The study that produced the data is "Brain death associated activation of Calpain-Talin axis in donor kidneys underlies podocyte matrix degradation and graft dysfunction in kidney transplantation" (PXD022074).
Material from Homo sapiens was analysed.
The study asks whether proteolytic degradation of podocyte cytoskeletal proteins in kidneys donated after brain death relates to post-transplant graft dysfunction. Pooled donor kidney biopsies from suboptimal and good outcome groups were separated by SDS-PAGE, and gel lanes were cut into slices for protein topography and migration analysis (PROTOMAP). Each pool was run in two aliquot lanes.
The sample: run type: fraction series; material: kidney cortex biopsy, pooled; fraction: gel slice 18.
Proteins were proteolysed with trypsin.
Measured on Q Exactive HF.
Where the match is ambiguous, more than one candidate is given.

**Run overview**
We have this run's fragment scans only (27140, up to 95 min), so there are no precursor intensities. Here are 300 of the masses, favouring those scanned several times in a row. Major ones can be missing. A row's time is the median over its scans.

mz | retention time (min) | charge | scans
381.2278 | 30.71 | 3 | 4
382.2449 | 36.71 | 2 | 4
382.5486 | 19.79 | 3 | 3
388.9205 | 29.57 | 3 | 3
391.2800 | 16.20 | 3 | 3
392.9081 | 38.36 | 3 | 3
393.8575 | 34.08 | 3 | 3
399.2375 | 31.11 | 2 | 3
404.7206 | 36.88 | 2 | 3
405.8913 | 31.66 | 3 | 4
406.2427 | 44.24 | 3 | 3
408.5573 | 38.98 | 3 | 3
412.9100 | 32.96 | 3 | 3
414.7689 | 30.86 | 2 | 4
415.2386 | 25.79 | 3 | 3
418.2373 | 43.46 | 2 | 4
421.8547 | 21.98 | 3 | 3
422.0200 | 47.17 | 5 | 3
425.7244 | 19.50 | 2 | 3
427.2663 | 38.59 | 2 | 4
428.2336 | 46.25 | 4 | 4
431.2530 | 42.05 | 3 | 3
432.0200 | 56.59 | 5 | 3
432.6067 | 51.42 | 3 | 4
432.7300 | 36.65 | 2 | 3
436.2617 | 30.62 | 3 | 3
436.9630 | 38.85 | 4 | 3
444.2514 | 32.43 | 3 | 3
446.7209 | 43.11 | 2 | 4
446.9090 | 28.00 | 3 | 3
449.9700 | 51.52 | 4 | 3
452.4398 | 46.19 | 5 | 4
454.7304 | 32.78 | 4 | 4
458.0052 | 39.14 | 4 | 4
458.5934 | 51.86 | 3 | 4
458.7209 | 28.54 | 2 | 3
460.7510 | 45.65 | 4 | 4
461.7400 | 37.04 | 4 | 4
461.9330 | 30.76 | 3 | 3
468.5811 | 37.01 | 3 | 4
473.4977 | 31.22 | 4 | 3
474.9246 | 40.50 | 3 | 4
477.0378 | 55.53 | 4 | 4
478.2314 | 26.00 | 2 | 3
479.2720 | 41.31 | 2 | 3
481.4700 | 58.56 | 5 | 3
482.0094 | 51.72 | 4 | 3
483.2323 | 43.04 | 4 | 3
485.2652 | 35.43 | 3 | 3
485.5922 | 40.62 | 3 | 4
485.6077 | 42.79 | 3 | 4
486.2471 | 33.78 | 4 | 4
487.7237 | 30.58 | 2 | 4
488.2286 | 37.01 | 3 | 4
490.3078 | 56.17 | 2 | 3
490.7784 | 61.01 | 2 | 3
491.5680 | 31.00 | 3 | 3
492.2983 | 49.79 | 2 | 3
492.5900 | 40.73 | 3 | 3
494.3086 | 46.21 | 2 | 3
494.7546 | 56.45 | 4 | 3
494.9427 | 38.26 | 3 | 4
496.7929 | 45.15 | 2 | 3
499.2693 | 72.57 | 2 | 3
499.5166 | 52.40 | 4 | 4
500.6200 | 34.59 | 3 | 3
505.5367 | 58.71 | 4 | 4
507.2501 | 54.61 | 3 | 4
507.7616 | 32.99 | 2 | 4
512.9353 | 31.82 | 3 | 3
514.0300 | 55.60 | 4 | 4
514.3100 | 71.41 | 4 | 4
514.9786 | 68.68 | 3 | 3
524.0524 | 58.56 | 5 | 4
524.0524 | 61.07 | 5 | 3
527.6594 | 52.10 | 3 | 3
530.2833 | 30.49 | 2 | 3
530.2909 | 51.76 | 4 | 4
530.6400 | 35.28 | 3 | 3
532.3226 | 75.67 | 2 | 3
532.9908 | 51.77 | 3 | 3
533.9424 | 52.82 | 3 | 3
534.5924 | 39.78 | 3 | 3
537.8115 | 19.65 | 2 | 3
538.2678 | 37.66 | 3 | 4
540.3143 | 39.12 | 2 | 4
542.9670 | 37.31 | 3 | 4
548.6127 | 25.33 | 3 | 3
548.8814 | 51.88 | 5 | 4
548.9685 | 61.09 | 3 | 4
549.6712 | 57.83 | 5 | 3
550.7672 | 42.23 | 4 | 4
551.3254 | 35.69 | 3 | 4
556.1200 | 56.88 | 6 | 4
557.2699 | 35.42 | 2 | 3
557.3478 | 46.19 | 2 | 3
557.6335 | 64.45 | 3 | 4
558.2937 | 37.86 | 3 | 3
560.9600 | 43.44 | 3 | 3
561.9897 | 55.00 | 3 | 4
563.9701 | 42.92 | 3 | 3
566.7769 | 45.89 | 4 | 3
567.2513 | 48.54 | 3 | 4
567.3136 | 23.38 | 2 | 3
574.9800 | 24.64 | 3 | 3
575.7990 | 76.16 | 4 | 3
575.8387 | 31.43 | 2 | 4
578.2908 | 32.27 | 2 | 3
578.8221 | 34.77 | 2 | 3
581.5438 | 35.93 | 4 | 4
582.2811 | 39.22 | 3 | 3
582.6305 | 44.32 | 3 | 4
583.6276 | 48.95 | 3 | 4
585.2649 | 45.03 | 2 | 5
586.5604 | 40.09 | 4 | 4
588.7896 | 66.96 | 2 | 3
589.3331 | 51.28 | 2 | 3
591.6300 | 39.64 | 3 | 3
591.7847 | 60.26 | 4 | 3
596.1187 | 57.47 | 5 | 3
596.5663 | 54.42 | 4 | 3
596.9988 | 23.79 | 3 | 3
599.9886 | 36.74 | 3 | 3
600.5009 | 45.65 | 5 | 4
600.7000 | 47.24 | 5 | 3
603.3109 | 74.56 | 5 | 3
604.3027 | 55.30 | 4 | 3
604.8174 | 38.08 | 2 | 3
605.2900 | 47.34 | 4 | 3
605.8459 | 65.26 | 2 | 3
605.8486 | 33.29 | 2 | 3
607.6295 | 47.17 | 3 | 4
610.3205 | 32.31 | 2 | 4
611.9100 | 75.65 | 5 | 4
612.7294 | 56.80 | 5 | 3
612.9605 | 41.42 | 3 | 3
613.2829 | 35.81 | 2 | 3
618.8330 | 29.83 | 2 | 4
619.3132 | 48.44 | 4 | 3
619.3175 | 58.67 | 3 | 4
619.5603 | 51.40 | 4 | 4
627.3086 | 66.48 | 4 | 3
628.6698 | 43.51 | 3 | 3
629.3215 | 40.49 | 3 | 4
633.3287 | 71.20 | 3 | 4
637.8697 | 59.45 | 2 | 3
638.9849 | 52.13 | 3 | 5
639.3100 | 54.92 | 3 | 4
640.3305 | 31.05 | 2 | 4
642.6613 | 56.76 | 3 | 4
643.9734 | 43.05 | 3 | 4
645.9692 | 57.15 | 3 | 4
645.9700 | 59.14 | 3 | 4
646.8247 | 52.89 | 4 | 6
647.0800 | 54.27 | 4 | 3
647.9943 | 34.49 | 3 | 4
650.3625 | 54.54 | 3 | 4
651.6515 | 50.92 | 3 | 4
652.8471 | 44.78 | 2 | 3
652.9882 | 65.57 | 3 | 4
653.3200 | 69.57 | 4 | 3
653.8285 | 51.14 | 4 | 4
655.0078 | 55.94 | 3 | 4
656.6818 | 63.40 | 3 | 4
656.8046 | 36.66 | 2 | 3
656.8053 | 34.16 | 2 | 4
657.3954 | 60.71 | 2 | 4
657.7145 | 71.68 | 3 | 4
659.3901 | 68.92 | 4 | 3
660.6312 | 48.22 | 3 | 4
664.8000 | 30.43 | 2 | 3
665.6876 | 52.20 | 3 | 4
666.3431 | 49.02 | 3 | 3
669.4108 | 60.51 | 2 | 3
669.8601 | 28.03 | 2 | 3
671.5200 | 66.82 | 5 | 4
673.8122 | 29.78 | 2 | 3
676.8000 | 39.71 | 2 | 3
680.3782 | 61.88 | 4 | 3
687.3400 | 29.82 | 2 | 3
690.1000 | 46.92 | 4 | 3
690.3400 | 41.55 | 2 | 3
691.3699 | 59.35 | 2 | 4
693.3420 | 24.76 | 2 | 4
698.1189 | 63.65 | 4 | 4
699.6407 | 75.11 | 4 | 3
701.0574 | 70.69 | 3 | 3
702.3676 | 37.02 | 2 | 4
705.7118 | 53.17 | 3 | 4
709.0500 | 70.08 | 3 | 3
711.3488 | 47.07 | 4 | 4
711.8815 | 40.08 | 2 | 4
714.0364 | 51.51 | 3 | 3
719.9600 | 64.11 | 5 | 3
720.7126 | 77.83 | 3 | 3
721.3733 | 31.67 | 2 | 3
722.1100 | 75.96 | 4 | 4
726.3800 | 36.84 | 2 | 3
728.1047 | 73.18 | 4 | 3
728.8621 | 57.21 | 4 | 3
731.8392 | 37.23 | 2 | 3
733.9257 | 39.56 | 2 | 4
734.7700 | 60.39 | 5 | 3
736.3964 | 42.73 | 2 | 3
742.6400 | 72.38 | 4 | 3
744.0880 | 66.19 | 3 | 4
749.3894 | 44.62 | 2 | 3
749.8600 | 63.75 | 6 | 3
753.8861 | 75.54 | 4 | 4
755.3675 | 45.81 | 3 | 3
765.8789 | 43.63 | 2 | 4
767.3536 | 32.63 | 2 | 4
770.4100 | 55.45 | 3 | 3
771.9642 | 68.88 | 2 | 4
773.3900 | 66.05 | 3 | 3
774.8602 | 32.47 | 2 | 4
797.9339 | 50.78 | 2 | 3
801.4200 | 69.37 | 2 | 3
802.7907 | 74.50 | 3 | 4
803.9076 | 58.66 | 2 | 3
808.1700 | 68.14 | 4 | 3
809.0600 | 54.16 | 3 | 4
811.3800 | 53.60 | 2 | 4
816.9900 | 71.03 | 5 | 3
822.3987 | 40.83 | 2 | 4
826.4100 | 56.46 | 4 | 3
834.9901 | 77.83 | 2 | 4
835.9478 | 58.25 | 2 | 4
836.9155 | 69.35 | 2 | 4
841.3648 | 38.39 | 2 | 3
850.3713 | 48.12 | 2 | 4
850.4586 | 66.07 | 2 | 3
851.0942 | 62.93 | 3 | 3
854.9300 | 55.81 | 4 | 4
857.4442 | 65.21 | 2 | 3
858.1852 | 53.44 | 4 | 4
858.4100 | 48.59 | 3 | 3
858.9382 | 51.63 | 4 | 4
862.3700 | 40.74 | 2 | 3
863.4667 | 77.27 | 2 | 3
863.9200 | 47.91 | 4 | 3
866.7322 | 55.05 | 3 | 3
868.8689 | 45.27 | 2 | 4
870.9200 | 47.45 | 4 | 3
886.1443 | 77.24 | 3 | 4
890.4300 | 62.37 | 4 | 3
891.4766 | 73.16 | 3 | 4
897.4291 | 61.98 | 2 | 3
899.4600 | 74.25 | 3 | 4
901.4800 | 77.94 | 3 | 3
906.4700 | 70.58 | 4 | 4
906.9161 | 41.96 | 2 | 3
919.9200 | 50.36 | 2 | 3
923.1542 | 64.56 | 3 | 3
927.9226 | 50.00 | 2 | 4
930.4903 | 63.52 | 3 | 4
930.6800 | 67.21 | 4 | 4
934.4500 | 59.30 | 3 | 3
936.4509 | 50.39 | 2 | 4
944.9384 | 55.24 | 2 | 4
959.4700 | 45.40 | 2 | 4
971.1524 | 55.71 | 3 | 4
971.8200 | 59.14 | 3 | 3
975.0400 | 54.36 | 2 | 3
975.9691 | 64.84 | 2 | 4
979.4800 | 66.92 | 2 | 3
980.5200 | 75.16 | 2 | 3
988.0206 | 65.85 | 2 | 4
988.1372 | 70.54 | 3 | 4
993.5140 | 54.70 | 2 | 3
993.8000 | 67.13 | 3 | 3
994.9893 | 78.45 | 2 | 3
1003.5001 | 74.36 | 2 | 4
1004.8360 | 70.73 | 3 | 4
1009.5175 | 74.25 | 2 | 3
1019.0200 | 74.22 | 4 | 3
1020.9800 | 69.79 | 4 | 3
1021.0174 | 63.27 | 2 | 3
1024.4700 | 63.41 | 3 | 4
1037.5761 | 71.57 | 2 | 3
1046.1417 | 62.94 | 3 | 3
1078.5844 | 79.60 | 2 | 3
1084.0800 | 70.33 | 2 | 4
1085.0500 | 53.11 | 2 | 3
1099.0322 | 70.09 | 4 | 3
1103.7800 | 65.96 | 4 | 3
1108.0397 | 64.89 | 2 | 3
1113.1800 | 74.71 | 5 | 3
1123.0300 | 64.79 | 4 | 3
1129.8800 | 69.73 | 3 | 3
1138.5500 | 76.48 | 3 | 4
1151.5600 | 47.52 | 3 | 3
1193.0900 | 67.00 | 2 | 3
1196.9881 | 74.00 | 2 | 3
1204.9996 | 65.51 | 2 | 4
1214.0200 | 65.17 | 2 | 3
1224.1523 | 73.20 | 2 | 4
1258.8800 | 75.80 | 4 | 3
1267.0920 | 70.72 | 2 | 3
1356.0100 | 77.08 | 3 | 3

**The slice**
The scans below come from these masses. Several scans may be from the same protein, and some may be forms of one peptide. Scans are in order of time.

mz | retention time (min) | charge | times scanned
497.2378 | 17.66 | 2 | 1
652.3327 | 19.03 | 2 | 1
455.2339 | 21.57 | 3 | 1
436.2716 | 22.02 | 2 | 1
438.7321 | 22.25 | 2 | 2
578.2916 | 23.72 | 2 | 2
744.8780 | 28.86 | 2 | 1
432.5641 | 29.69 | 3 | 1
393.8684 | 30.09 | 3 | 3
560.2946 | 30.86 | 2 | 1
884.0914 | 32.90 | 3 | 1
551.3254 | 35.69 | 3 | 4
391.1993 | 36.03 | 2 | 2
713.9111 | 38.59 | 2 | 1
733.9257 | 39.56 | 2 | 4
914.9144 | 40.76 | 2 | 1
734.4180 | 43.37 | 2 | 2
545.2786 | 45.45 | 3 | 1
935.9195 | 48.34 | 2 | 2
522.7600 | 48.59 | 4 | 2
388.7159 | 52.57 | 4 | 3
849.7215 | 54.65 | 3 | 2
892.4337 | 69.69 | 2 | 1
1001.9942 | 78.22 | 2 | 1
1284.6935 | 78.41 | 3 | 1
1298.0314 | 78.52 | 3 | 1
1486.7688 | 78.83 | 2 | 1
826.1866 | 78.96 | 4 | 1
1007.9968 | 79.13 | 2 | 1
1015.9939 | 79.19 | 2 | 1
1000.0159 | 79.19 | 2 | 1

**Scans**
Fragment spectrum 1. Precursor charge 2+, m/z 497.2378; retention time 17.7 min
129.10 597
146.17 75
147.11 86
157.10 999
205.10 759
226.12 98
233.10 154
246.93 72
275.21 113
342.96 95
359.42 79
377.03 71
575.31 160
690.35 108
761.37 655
Hits:
* TMADGNEKK (confidence 99%)
Protein: 14-3-3 protein eta (YWHAH, Q04917)
What each peak is: 129.10 y1-H2O, 147.11 y1, 205.10 a2, 233.10 b2, 275.21 y2, 575.31 y5, 690.35 y6, 761.37 y7

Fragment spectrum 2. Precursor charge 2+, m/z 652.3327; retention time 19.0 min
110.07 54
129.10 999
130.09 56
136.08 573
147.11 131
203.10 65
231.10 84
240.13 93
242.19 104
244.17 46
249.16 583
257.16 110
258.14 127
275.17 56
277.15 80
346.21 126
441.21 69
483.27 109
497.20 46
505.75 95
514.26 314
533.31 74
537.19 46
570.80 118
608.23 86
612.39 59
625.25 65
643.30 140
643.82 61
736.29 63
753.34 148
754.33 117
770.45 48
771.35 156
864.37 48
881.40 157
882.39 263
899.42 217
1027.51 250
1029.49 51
Hits:
* YLKQQC(+57.02)HAQK (confidence 99%)
Protein: Carboxymethylenebutenolidase homolog (CMBL, Q96DG6)
What each peak is: 110.07 imm. H, 129.10 y1-H2O, 130.09 y1-NH3, 136.08 imm. Y, 147.11 y1, 242.19 internal-LK, 249.16 a2, 257.16 y2-H2O, 258.14 y2-NH3, 275.17 y2, 277.15 b2, 346.21 y3, 483.27 y4, 497.20 internal-QC(+57.02)HA, 505.75 y8-NH3(2+), 514.26 y8(2+), 533.31 b4, 570.80 y9(2+), 643.30 y5, 643.82 p-NH3(2+), 754.33 y6-NH3, 771.35 y6, 882.39 y7-NH3, 899.42 y7, 1027.51 y8, 1029.49 b8

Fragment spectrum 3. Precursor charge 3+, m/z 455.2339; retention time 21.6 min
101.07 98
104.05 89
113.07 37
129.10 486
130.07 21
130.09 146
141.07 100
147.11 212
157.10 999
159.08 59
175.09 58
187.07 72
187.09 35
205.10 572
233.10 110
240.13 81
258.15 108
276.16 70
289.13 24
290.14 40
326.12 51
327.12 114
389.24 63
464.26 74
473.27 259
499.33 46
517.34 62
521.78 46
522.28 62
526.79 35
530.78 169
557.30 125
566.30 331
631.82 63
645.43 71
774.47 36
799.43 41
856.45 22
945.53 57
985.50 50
Compared with scan 1, the neutral mass is about 370.22 Da heavier. Shared peaks include scan 1's b2 and y1. Moved by the same mass: that scan's y2 to 645.43 (y5 here), y5 to 945.53 (y8 here).
Hits:
* TMADGNEKKLEK (confidence 99%)
Protein: 14-3-3 protein eta (YWHAH, Q04917)
What each peak is: 104.05 imm. M, 129.10 y1-H2O, 130.07 y2-NH3(2+), 130.09 y1-NH3, 147.11 y1, 159.08 internal-AD-CO, 187.07 internal-AD, 205.10 a2, 233.10 b2, 258.15 y2-H2O, 276.16 y2, 389.24 y3, 464.26 y8-H2O(2+), 473.27 y8(2+), 499.33 y4-H2O, 517.34 y4, 521.78 y9-H2O(2+), 522.28 y9-NH3(2+), 530.78 y9(2+), 557.30 y10-H2O(2+), 566.30 y10(2+), 631.82 y11(2+), 645.43 y5, 774.47 y6, 945.53 y8

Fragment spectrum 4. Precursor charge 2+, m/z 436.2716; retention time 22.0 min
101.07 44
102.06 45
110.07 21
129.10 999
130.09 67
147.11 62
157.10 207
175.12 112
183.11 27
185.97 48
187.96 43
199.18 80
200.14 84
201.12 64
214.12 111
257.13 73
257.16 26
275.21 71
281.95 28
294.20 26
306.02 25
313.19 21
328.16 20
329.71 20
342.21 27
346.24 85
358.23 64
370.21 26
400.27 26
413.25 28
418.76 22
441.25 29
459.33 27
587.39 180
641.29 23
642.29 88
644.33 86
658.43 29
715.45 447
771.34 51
Hits:
* GVGAGAIAKK (confidence 99%)
Protein: Vacuolar-sorting protein SNF8 (SNF8, Q96H20)
What each peak is: 129.10 a2, 130.09 y1-NH3, 147.11 y1, 157.10 b2, 200.14 internal-AK, 214.12 b3, 257.13 internal-GAGA, 275.21 y2, 294.20 y6(2+), 313.19 internal-AGAI, 329.71 y7(2+), 346.24 y3, 358.23 y8(2+), 459.33 y4, 587.39 y6, 658.43 y7, 715.45 y8

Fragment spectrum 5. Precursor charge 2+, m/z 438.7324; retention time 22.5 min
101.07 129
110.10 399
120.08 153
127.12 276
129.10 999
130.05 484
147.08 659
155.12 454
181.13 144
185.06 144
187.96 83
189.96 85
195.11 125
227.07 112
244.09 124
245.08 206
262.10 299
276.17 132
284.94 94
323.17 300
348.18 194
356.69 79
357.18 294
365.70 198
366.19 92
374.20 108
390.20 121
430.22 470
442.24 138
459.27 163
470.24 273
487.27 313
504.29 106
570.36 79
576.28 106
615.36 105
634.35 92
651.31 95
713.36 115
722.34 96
Hits:
* (+26.02)-KANFKDQ (confidence 90%)
Protein: Enoyl-CoA hydratase, mitochondrial (ECHS1, P30084)
What each peak is: 101.07 imm. Q, 120.08 imm. F, 127.12 a1, 130.05 y1-NH3, 147.08 y1, 155.12 b1, 244.09 y2-H2O, 245.08 y2-NH3, 262.10 y2, 276.17 internal-FK, 323.17 b3-NH3, 356.69 b6-H2O(2+), 357.18 b6-NH3(2+), 365.70 b6(2+), 390.20 y3, 430.22 p-NH3(2+), 459.27 a4, 470.24 b4-NH3, 487.27 b4, 615.36 b5, 651.31 y5, 713.36 b6-NH3, 722.34 y6

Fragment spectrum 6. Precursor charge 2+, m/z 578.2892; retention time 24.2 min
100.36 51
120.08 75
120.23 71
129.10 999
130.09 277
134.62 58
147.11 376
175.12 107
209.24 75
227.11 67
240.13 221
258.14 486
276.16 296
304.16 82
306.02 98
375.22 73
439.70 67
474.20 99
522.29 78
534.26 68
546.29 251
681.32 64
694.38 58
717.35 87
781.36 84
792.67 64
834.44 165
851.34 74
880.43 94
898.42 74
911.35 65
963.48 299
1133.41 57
Hits:
* KEGM(+15.99)TAFVEK (confidence 99%)
Protein: Enoyl-CoA hydratase, mitochondrial (ECHS1, P30084)
What each peak is: 120.08 imm. F, 129.10 y1-H2O, 130.09 y1-NH3, 147.11 y1, 240.13 b2-H2O, 258.14 b2, 276.16 y2, 375.22 y3, 522.29 y4, 546.29 p-CH4SO(2+), 694.38 y6, 781.36 b7, 834.44 y8-CH4SO, 880.43 b8, 963.48 y9-CH4SO

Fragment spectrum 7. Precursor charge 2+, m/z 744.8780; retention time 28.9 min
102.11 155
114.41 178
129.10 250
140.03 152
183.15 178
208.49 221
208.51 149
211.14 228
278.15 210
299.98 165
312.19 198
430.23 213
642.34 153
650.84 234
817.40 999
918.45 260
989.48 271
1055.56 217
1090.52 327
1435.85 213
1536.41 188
Hits:
* STPLTATPGGRGDMK (confidence 90%)
Protein: Vesicle transport through interaction with t-SNAREs homolog 1B (VTI1B, Q9UEU0)
What each peak is: 129.10 y1-H2O, 183.15 internal-PL-CO, 211.14 internal-PL, 278.15 y2, 312.19 internal-TPL, 650.84 y13(2+), 817.40 y8, 918.45 y9, 989.48 y10, 1090.52 y11

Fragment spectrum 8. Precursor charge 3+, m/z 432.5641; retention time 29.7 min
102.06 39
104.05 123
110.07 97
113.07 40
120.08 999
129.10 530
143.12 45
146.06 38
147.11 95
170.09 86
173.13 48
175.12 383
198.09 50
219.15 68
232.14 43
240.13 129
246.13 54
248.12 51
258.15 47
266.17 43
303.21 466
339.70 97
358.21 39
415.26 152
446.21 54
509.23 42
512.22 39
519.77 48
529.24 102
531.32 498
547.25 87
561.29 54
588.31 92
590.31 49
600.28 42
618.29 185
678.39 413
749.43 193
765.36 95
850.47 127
Hits:
* KEGMTAFVEKR (confidence 99%)
Protein: Enoyl-CoA hydratase, mitochondrial (ECHS1, P30084)
What each peak is: 102.06 imm. E, 104.05 imm. M, 120.08 imm. F, 175.12 y1, 240.13 b2-H2O, 258.15 b2, 266.17 y4(2+), 303.21 y2, 339.70 y5(2+), 446.21 b4, 519.77 y9(2+), 529.24 b5-H2O, 531.32 y4, 547.25 b5, 561.29 b10(2+), 600.28 b6-H2O, 618.29 b6, 678.39 y5, 749.43 y6, 765.36 b7

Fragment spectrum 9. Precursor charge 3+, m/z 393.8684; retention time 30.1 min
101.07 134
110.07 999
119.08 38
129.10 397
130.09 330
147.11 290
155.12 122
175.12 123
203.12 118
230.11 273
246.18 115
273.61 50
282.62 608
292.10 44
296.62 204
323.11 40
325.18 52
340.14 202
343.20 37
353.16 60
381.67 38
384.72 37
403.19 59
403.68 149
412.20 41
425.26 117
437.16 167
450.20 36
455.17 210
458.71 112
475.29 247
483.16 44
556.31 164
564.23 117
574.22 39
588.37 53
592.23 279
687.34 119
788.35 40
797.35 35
Hits:
* HW(+15.99)DHLTQVK (confidence 70%)
Protein: Enoyl-CoA hydratase, mitochondrial (ECHS1, P30084), if the peptide is right
What each peak is: 101.07 imm. Q, 110.07 imm. H, 129.10 y1-H2O, 130.09 y1-NH3, 147.11 y1, 230.11 internal-TQ, 246.18 y2, 296.62 b4(2+), 325.18 internal-LTQ-H2O, 340.14 b2, 343.20 internal-LTQ, 353.16 b5(2+), 403.68 b6(2+), 437.16 b3-H2O, 455.17 b3, 458.71 b7-H2O(2+), 475.29 y4, 564.23 a4, 574.22 b4-H2O, 588.37 y5, 592.23 b4, 788.35 b6-H2O

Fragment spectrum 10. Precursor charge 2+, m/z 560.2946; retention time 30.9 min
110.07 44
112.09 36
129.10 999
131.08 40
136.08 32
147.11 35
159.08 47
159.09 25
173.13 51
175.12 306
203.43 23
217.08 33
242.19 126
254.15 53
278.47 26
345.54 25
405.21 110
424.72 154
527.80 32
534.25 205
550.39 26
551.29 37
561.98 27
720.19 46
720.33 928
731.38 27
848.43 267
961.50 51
Hits:
* ASLKWETER (confidence 99%)
Protein: Vacuolar-sorting protein SNF8 (SNF8, Q96H20)
What each peak is: 112.09 imm. R-NH3, 131.08 a2, 159.08 b2, 159.09 imm. W, 175.12 y1, 242.19 internal-LK, 254.15 b3-H2O, 405.21 y3, 424.72 y6(2+), 534.25 y4, 551.29 p-H2O(2+), 720.33 y5, 848.43 y6, 961.50 y7

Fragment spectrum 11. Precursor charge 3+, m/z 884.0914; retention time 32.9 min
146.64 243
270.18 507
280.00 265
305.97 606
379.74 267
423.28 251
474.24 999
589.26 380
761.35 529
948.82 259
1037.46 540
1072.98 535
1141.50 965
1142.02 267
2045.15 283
Hits:
* AVVVHAGEDDLGRGGNQASVEN(+0.98)GNAGR (confidence 60%)
Protein: Extracellular superoxide dismutase [Cu-Zn] (SOD3, P08294), if the peptide is right
What each peak is: 270.18 b3, 474.24 y5, 589.26 y6, 1037.46 y21(2+), 1072.98 y22(2+), 1141.50 y23(2+)

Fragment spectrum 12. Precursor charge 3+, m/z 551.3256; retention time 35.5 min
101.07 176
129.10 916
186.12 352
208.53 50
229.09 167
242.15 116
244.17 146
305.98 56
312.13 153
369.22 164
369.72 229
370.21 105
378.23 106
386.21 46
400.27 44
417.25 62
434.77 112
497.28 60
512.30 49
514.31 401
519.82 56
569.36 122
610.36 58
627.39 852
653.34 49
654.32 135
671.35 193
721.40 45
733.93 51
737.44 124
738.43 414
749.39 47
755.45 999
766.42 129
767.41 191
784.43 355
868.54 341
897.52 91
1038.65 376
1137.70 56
Hits:
* GKNNTVGLIQLNRPK (confidence 99%)
Protein: Enoyl-CoA hydratase, mitochondrial (ECHS1, P30084)
What each peak is: 101.07 imm. Q, 129.10 y1-H2O, 186.12 b2, 229.09 internal-NN, 242.15 internal-IQ, 244.17 y2, 369.72 y6-NH3(2+), 378.23 y6(2+), 400.27 y3, 434.77 y7(2+), 512.30 internal-QLNR, 514.31 y4, 519.82 y9(2+), 569.36 y10(2+), 627.39 y5, 653.34 b7-H2O, 654.32 b7-NH3, 671.35 b7, 733.93 y13(2+), 738.43 y6-NH3, 755.45 y6, 766.42 b8-H2O, 767.41 b8-NH3, 784.43 b8, 868.54 y7, 897.52 b9, 1038.65 y9, 1137.70 y10

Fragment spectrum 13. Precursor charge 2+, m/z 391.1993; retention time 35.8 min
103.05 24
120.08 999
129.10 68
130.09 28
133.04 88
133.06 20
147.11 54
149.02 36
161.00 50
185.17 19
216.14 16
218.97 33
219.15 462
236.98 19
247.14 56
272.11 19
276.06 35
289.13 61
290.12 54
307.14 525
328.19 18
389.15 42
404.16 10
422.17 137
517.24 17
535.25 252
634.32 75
Hits: unidentified

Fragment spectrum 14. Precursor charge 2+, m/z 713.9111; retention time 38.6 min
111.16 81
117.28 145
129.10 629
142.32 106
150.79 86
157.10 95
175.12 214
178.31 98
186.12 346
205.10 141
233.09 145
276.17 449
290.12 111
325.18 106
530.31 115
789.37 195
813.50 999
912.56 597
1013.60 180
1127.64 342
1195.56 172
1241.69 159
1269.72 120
Compared with scan 12, the neutral mass is about 225.15 Da lighter. Recurring here: scan 12's b2. Shifted by that mass: scan 12's y3 to 175.12 (y1 here), y6 to 530.31 (y4 here), y9 to 813.50 (y7 here), y10 to 912.56 (y8 here).
Hits:
* GKNNTVGLIQLNR (confidence 99%)
Protein: Enoyl-CoA hydratase, mitochondrial (ECHS1, P30084)
What each peak is: 129.10 internal-VG-CO, 157.10 internal-VG, 175.12 y1, 186.12 b2, 530.31 y4, 813.50 y7, 912.56 y8, 1013.60 y9, 1127.64 y10, 1241.69 y11

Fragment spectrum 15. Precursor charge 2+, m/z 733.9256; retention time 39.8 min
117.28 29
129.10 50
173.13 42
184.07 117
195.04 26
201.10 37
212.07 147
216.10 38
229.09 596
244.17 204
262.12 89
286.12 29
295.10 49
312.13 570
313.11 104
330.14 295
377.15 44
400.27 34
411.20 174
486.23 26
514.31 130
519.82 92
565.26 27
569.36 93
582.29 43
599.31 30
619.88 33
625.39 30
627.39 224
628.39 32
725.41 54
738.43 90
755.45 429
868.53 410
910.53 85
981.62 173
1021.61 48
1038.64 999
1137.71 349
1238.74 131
Compared with scan 12, this peptide measures about 185.12 Da lighter. The peaks in common include that scan's y4, y5, y6, y7, y9, y9(2+), y10 and y10(2+). Moved by the same mass: that scan's b7 to 486.23 (b5 here), b8 to 599.31 (b6 here).
Hits:
* NNTVGLIQLNRPK (confidence 99%)
Protein: Enoyl-CoA hydratase, mitochondrial (ECHS1, P30084)
What each peak is: 129.10 y1-H2O, 201.10 a2, 212.07 b2-NH3, 216.10 internal-NT, 229.09 b2, 244.17 y2, 312.13 b3-H2O, 313.11 b3-NH3, 330.14 b3, 400.27 y3, 411.20 b4-H2O, 486.23 b5, 514.31 y4, 519.82 y9(2+), 569.36 y10(2+), 582.29 b6-NH3, 599.31 b6, 619.88 y11(2+), 627.39 y5, 725.41 p-NH3(2+), 738.43 y6-NH3, 755.45 y6, 868.53 y7, 981.62 y8, 1021.61 y9-NH3, 1038.64 y9, 1137.71 y10

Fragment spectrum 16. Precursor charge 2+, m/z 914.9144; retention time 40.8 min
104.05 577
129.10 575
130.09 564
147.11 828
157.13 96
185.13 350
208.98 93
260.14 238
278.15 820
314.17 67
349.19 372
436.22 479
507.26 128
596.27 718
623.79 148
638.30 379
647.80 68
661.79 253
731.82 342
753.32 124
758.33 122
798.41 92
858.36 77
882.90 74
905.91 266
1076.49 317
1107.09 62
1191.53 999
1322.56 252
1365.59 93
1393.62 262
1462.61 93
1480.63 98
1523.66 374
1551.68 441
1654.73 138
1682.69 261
Hits:
* LAEQAERYDDMASAMK (confidence 99%)
Protein: 14-3-3 protein eta (YWHAH, Q04917)
What each peak is: 104.05 imm. M, 129.10 y1-H2O, 130.09 y1-NH3, 147.11 y1, 157.13 a2, 185.13 b2, 260.14 y2-H2O, 278.15 y2, 314.17 b3, 349.19 y3, 436.22 y4, 507.26 y5, 596.27 b10(2+), 638.30 y6, 661.79 b11(2+), 731.82 b13-H2O(2+), 753.32 y7, 758.33 y13(2+), 798.41 b7, 858.36 y15(2+), 905.91 p-H2O(2+), 1076.49 b9, 1191.53 b10, 1322.56 b11, 1393.62 b12, 1462.61 b13-H2O, 1480.63 b13, 1551.68 b14, 1654.73 a15, 1682.69 b15

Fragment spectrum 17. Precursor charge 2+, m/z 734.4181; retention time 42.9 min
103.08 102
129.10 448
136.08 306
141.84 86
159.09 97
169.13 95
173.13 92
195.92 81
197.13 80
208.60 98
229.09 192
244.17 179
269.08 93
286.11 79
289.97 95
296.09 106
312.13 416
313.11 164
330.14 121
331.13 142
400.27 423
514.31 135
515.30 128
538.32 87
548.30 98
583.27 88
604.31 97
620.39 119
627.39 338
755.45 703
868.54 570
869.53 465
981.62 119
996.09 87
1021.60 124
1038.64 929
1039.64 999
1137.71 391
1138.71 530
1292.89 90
Relative to scan 15, this peptide measures about 0.98 Da heavier. Recurring here: that scan's b2, b3, y2 and y3. Shifted by that mass, divided by the ion's charge: that scan's y4 to 515.30, y7 to 869.53, y9 to 1039.64, y10 to 1138.71, y11(2+) to 620.39.
Hits:
* NNTVGLIQLN(+0.98)RPK (confidence 70%)
Protein: Enoyl-CoA hydratase, mitochondrial (ECHS1, P30084), if the peptide is right
What each peak is: 129.10 y1-H2O, 229.09 b2, 244.17 y2, 312.13 b3-H2O, 313.11 b3-NH3, 330.14 b3, 400.27 y3, 515.30 y4, 620.39 y11(2+), 869.53 y7, 1039.64 y9, 1138.71 y10

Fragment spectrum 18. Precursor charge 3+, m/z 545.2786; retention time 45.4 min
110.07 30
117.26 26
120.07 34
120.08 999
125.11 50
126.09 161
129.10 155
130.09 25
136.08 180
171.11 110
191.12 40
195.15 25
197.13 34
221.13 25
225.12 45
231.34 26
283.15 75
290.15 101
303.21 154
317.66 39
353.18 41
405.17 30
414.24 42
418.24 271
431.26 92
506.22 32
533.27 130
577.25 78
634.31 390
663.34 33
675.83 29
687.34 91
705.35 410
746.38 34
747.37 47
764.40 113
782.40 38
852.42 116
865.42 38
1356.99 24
Hits:
* (+42.01)-KLFYSTFATDDRK (confidence 90%)
Protein: Enoyl-CoA hydratase, mitochondrial (ECHS1, P30084)
What each peak is: 120.08 imm. F, 129.10 y1-H2O, 130.09 y1-NH3, 136.08 imm. Y, 171.11 b1, 303.21 y2, 317.66 y5(2+), 353.18 y6(2+), 414.24 b3-NH3, 418.24 y3, 431.26 b3, 533.27 y4, 634.31 y5, 663.34 b5-H2O, 675.83 y11(2+), 687.34 y6-H2O, 705.35 y6, 764.40 b6-H2O, 782.40 b6, 852.42 y7

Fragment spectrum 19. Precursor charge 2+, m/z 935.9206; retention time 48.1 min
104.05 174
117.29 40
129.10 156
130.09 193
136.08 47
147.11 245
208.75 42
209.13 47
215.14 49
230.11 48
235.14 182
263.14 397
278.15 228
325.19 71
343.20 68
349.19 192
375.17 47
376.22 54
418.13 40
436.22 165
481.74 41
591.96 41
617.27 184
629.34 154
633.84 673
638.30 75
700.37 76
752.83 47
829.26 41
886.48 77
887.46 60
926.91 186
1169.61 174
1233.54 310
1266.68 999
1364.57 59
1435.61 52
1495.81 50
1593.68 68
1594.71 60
Hits:
* (+42.01)-LAEQAERYDDMASAMK (confidence 30%)
Protein: 14-3-3 protein eta (YWHAH, Q04917), if the peptide is right
What each peak is: 104.05 imm. M, 129.10 y1-H2O, 130.09 y1-NH3, 136.08 imm. Y, 147.11 y1, 209.13 b2-H2O, 230.11 internal-ASA, 278.15 y2, 349.19 y3, 436.22 y4, 617.27 b10(2+), 638.30 y6, 926.91 p-H2O(2+), 1233.54 b10, 1364.57 b11, 1435.61 b12, 1593.68 b14

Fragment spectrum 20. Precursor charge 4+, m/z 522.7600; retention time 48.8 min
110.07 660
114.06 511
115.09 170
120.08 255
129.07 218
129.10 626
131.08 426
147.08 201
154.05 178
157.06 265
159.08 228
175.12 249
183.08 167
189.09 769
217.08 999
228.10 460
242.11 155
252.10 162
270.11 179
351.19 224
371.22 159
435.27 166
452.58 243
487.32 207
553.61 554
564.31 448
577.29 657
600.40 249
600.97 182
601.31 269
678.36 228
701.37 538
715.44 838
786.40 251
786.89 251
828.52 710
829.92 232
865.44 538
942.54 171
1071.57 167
Hits:
* (+42.01)-ASSAASSEHFEKLHEIFR (confidence 99%)
Protein: Vesicle transport through interaction with t-SNAREs homolog 1B (VTI1B, Q9UEU0)
What each peak is: 110.07 imm. H, 114.06 b1, 120.08 imm. F, 131.08 internal-SA-CO, 159.08 internal-SA, 175.12 y1, 183.08 b2-H2O, 189.09 internal-SE-CO, 217.08 internal-SE, 270.11 b3-H2O, 351.19 y5(2+), 435.27 y3, 452.58 y10(3+), 553.61 y13(3+), 564.31 y4, 577.29 y14(3+), 600.97 y15(3+), 678.36 y10(2+), 701.37 y5, 786.40 y12(2+), 829.92 y13(2+), 865.44 y14(2+), 942.54 y7

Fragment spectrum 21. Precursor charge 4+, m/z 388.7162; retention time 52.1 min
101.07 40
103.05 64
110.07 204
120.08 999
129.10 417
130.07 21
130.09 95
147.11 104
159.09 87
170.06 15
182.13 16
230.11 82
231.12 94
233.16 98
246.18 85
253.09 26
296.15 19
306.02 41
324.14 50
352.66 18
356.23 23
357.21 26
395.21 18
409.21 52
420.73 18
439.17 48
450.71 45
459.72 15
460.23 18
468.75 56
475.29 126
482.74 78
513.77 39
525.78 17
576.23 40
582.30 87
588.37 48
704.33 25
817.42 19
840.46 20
Hits:
* FLKHWDHLTQVK (confidence 99%)
Protein: Enoyl-CoA hydratase, mitochondrial (ECHS1, P30084)
What each peak is: 101.07 imm. Q, 110.07 imm. H, 120.08 imm. F, 129.10 y1-H2O, 130.09 y1-NH3, 147.11 y1, 159.09 imm. W, 230.11 internal-TQ, 233.16 a2, 246.18 y2, 253.09 internal-DH, 296.15 internal-HW-CO, 324.14 internal-HW, 356.23 y3-H2O, 357.21 y3-NH3, 420.73 y7(2+), 439.17 internal-HWD, 475.29 y4, 482.74 b7(2+), 513.77 y8(2+), 576.23 internal-HWDH, 582.30 y9(2+), 588.37 y5, 840.46 y7

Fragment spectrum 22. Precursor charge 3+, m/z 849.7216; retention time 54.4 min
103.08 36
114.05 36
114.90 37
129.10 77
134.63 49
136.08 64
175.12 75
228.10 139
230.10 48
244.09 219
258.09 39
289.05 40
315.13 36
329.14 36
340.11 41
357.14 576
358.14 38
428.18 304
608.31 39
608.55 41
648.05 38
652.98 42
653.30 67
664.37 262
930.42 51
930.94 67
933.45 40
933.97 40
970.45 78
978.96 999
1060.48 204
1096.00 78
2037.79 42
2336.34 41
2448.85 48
Hits:
* (+42.01)-ANEAYPC(+57.02)PC(+57.02)DIGHRLEYGGLGR (confidence 90%)
Protein: Carboxymethylenebutenolidase homolog (CMBL, Q96DG6)
What each peak is: 114.05 b1, 136.08 imm. Y, 175.12 y1, 228.10 b2, 230.10 internal-PC(+57.02)-CO, 244.09 internal-NE, 258.09 internal-PC(+57.02), 329.14 a3, 340.11 b3-NH3, 357.14 b3, 428.18 b4, 664.37 y12(2+), 930.42 y16(2+), 970.45 y17-NH3(2+), 978.96 y17(2+), 1060.48 y18(2+), 1096.00 y19(2+)

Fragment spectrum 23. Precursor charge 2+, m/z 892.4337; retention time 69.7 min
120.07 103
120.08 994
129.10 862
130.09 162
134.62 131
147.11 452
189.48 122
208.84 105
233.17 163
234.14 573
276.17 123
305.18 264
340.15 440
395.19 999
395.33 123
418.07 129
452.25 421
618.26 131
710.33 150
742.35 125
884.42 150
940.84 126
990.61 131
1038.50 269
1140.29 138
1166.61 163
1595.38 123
Hits:
* (-17.03)-QLDMFKTNLEEFASK (confidence 99%)
Protein: Vacuolar-sorting protein SNF8 (SNF8, Q96H20)
What each peak is: 120.08 imm. F, 129.10 y1-H2O, 130.09 y1-NH3, 147.11 y1, 234.14 y2, 305.18 y3, 340.15 b3, 452.25 y4, 618.26 b5, 710.33 y6, 1038.50 y9, 1166.61 y10

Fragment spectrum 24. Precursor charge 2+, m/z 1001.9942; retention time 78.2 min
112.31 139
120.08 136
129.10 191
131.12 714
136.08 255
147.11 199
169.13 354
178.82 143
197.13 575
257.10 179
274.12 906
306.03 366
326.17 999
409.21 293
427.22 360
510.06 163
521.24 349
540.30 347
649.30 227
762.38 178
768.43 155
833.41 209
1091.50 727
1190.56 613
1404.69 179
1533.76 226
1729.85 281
Hits:
* IC(+57.02)PVETLVEEAIQC(+57.02)AE(+14.02)K (confidence 85%)
Protein: Enoyl-CoA hydratase, mitochondrial (ECHS1, P30084)
What each peak is: 129.10 y1-H2O, 147.11 y1, 169.13 internal-PV-CO, 197.13 internal-PV, 274.12 b2, 326.17 internal-PVE, 427.22 internal-PVET, 521.24 y4, 540.30 internal-PVETL, 649.30 y5, 762.38 y6, 833.41 y7, 1091.50 y9, 1190.56 y10, 1404.69 y12, 1533.76 y13, 1729.85 y15

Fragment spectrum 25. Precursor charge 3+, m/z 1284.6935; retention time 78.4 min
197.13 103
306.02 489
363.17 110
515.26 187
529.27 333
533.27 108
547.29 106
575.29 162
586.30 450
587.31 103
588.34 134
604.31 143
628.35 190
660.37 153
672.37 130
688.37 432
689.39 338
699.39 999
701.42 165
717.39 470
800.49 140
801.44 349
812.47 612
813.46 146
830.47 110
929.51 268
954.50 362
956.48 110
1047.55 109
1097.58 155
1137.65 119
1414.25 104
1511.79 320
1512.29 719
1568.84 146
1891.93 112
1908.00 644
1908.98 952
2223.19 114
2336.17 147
Hits:
* ALGTGFGIIPVGGTYLIQSVPAELNMDHTVVLQLAEK (confidence 90%)
Protein: Vacuolar-sorting protein SNF8 (SNF8, Q96H20)
What each peak is: 197.13 internal-PV, 363.17 internal-GTGF, 529.27 b6-H2O, 547.29 b6, 586.30 b7-H2O, 588.34 y5, 604.31 b7, 699.39 b8-H2O, 701.42 y6, 717.39 b8, 800.49 y7, 812.47 b9-H2O, 830.47 b9, 954.50 y17(2+), 1047.55 y19(2+), 1137.65 y10, 1511.79 y28(2+), 1512.29 y28(2+) iso1, 1908.00 y17, 1908.98 y17 iso1

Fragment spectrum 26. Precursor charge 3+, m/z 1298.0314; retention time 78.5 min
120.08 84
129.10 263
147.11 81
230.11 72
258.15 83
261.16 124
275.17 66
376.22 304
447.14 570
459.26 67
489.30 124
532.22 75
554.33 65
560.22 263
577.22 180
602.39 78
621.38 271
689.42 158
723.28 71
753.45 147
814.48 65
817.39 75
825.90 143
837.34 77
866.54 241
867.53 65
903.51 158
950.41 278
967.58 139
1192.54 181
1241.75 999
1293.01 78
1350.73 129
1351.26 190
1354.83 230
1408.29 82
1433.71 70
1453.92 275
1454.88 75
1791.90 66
Hits:
* DSEDIYNLKNPTLFIFAENDVVIPLKDVSLLTQK (confidence 99%)
Protein: Carboxymethylenebutenolidase homolog (CMBL, Q96DG6)
What each peak is: 120.08 imm. F, 129.10 y1-H2O, 147.11 y1, 230.11 internal-TQ, 258.15 y2-NH3, 261.16 internal-LF, 275.17 y2, 376.22 y3, 447.14 b4, 459.26 internal-PTLF, 489.30 y4, 532.22 a5, 560.22 b5, 602.39 y5, 621.38 y11(2+), 689.42 y6, 723.28 b6, 817.39 b14-NH3(2+), 825.90 b14(2+), 837.34 b7, 903.51 y8, 950.41 b8, 1192.54 b10, 1241.75 y11, 1354.83 y12, 1453.92 y13

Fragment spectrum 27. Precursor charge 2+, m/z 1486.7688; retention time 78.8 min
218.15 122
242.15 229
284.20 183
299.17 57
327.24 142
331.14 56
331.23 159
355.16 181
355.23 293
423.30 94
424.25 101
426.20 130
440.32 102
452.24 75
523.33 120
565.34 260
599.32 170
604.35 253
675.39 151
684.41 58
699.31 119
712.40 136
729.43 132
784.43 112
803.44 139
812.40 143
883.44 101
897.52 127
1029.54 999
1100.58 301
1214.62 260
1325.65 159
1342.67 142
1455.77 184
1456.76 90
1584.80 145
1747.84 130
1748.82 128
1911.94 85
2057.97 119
Hits:
* LGLALNFSVFYYEIQNAPEQAC(+57.02)LLAK (confidence 99%)
Protein: 14-3-3 protein eta (YWHAH, Q04917)
What each peak is: 218.15 y2, 242.15 internal-IQ, 284.20 b3, 299.17 internal-ALN, 327.24 a4, 331.23 y3, 355.23 b4, 426.20 internal-APEQ, 565.34 b6-NH3, 604.35 y5, 675.39 y6, 699.31 internal-PEQAC(+57.02)L, 712.40 b7-NH3, 729.43 b7, 803.44 y7, 897.52 b9-H2O, 1029.54 y9, 1100.58 y10, 1214.62 y11, 1325.65 y12-NH3, 1342.67 y12, 1455.77 y13, 1584.80 y14, 1747.84 y15, 2057.97 y17

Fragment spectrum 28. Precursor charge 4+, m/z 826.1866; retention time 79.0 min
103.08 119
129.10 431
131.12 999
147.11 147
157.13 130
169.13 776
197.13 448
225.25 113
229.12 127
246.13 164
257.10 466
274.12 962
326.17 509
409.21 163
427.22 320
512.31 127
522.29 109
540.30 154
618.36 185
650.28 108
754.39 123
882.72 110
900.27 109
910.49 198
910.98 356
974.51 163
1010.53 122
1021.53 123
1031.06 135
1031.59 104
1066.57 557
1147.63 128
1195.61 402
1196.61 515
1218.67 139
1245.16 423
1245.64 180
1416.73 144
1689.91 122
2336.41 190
Hits:
* IC(+57.02)PVETLVEEAIQC(+57.02)AEKIASNSKIVVAMAK (confidence 90%)
Protein: Enoyl-CoA hydratase, mitochondrial (ECHS1, P30084)
What each peak is: 129.10 y1-H2O, 147.11 y1, 246.13 a2, 274.12 b2, 326.17 internal-PVE, 522.29 y10-NH3(2+), 618.36 y6, 754.39 y21(3+), 910.49 y17(2+), 910.98 y17(2+) iso1, 974.51 y18(2+), 1031.06 y19(2+), 1066.57 y20(2+), 1147.63 y11, 1195.61 y22(2+), 1218.67 y12, 1245.16 y23(2+), 1416.73 y26(2+)

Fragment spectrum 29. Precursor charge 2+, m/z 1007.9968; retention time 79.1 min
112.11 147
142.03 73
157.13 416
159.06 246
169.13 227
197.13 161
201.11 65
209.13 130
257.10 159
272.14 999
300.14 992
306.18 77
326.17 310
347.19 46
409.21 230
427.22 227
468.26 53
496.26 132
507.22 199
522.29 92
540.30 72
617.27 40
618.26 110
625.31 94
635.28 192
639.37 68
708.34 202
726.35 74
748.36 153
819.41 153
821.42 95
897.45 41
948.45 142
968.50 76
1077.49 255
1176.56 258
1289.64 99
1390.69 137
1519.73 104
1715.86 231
Hits:
* (+26.02)-IC(+57.02)PVETLVEEAIQC(+57.02)AEK (confidence 90%)
Protein: Enoyl-CoA hydratase, mitochondrial (ECHS1, P30084)
What each peak is: 112.11 a1, 169.13 internal-PV-CO, 197.13 internal-PV, 272.14 a2, 300.14 b2, 326.17 internal-PVE, 347.19 y3, 427.22 internal-PVET, 468.26 a4, 496.26 b4, 507.22 y4, 540.30 internal-PVETL, 617.27 y5-H2O, 618.26 y5-NH3, 625.31 b5, 635.28 y5, 639.37 internal-PVETLV, 708.34 b6-H2O, 726.35 b6, 748.36 y6, 819.41 y7, 821.42 b7-H2O, 948.45 y8, 1077.49 y9, 1176.56 y10, 1289.64 y11, 1390.69 y12, 1519.73 y13, 1715.86 y15

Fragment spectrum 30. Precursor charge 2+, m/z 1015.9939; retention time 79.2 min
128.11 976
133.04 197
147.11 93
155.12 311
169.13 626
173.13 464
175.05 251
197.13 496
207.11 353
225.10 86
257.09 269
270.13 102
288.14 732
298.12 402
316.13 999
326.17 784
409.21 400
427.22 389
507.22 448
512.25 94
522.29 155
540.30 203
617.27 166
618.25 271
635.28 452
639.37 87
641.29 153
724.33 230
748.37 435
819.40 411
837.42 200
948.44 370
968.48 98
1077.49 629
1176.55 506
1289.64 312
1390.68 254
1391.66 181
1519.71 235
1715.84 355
Relative to scan 29, the neutral mass is about 15.99 Da heavier. Shared peaks include scan 29's y7, y8, y9, y10, y11, y12, y13 and y15. Moved by the same mass: scan 29's b2 to 316.13, b4 to 512.25, b5 to 641.29.
Hits:
* (+42.01)-IC(+57.02)PVETLVEEAIQC(+57.02)AEK (confidence 80%)
Protein: Enoyl-CoA hydratase, mitochondrial (ECHS1, P30084), if the peptide is right
What each peak is: 128.11 a1, 133.04 imm. C(cam), 147.11 y1, 169.13 internal-PV-CO, 197.13 internal-PV, 288.14 a2, 298.12 b2-H2O, 316.13 b2, 326.17 internal-PVE, 427.22 internal-PVET, 507.22 y4, 512.25 b4, 540.30 internal-PVETL, 617.27 y5-H2O, 618.25 y5-NH3, 635.28 y5, 639.37 internal-PVETLV, 641.29 b5, 724.33 b6-H2O, 748.37 y6, 819.40 y7, 837.42 b7-H2O, 948.44 y8, 1077.49 y9, 1176.55 y10, 1289.64 y11, 1390.68 y12, 1519.71 y13, 1715.84 y15

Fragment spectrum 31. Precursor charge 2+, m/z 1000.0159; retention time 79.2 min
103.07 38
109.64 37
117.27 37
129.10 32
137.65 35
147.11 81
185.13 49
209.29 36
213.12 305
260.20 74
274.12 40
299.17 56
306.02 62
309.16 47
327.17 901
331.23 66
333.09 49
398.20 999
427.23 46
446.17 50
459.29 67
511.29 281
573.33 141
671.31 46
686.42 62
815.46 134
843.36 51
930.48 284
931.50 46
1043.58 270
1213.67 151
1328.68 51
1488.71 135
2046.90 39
Hits:
* (+27.99)-ALNALC(+57.02)DGLIDELNQALK (confidence 90%)
Protein: Enoyl-CoA hydratase, mitochondrial (ECHS1, P30084)
What each peak is: 129.10 y1-H2O, 147.11 y1, 185.13 a2, 213.12 b2, 260.20 y2, 274.12 internal-LC(+57.02), 299.17 a3, 309.16 b3-H2O, 327.17 b3, 331.23 y3, 333.09 internal-C(+57.02)DG, 398.20 b4, 427.23 internal-LNQA, 446.17 internal-LC(+57.02)DG, 459.29 y4, 511.29 b5, 573.33 y5, 671.31 b6, 686.42 y6, 815.46 y7, 843.36 b8, 930.48 y8, 1043.58 y9, 1213.67 y11, 1488.71 y13

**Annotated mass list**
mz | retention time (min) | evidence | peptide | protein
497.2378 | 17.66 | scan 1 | TMADGNEKK | YWHAH
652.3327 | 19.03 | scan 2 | YLKQQC(+57.02)HAQK | CMBL
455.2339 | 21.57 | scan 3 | TMADGNEKKLEK | YWHAH
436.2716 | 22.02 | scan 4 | GVGAGAIAKK | SNF8
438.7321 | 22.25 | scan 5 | (+26.02)-KANFKDQ | ECHS1
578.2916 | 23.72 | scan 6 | KEGM(+15.99)TAFVEK | ECHS1
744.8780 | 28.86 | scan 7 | STPLTATPGGRGDMK | VTI1B
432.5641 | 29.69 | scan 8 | KEGMTAFVEKR | ECHS1
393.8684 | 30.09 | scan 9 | HW(+15.99)DHLTQVK (uncertain) | ECHS1, if the peptide is right
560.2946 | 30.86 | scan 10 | ASLKWETER | SNF8
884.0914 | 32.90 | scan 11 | AVVVHAGEDDLGRGGNQASVEN(+0.98)GNAGR (uncertain) | SOD3, if the peptide is right
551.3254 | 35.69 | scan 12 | GKNNTVGLIQLNRPK | ECHS1
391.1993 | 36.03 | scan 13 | unassigned | -
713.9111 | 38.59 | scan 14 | GKNNTVGLIQLNR | ECHS1
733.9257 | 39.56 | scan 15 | NNTVGLIQLNRPK | ECHS1
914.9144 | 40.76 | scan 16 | LAEQAERYDDMASAMK | YWHAH
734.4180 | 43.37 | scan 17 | NNTVGLIQLN(+0.98)RPK (uncertain) | ECHS1, if the peptide is right
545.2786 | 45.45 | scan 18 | (+42.01)-KLFYSTFATDDRK | ECHS1
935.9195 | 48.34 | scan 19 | (+42.01)-LAEQAERYDDMASAMK (only a guess) | YWHAH, if the peptide is right
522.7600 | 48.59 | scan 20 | (+42.01)-ASSAASSEHFEKLHEIFR | VTI1B
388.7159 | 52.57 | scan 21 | FLKHWDHLTQVK | ECHS1
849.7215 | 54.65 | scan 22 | (+42.01)-ANEAYPC(+57.02)PC(+57.02)DIGHRLEYGGLGR | CMBL
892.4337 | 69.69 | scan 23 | (-17.03)-QLDMFKTNLEEFASK | SNF8
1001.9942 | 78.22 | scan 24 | IC(+57.02)PVETLVEEAIQC(+57.02)AE(+14.02)K | ECHS1
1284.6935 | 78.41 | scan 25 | ALGTGFGIIPVGGTYLIQSVPAELNMDHTVVLQLAEK | SNF8
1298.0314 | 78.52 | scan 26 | DSEDIYNLKNPTLFIFAENDVVIPLKDVSLLTQK | CMBL
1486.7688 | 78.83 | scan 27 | LGLALNFSVFYYEIQNAPEQAC(+57.02)LLAK | YWHAH
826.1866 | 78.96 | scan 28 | IC(+57.02)PVETLVEEAIQC(+57.02)AEKIASNSKIVVAMAK | ECHS1
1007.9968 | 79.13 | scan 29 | (+26.02)-IC(+57.02)PVETLVEEAIQC(+57.02)AEK | ECHS1
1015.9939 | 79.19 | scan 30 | (+42.01)-IC(+57.02)PVETLVEEAIQC(+57.02)AEK (uncertain) | ECHS1, if the peptide is right
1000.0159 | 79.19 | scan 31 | (+27.99)-ALNALC(+57.02)DGLIDELNQALK | ECHS1

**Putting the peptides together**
- Scans 1, 3, 16 and 27: 4 peptides of 14-3-3 protein eta (YWHAH, Q04917). These scans cover residues 13-28, 70-81 and 173-198 of its 246 residues. Scan 19 may belong here too.
- Scans 2, 22 and 26: 3 peptides of Carboxymethylenebutenolidase homolog (CMBL, Q96DG6). These scans cover residues 2-23, 116-125 and 160-193 of its 245 residues.
- Scans 4, 10, 23 and 25: 4 peptides of Vacuolar-sorting protein SNF8 (SNF8, Q96H20). These scans cover residues 5-14, 39-53, 153-189 and 200-208 of its 258 residues.
- Scans 5, 6, 8, 12, 14, 15, 18, 21, 24, 28, 29 and 31: 11 peptides of Enoyl-CoA hydratase, mitochondrial (ECHS1, P30084). These scans cover residues 42-74, 116-127, 212-241 and 261-290 of its 290 residues. Scans 9, 17 and 30 may belong here too.
- Scans 7 and 20: 2 peptides of Vesicle transport through interaction with t-SNAREs homolog 1B (VTI1B, Q9UEU0). These scans cover residues 2-19 and 97-111 of its 232 residues.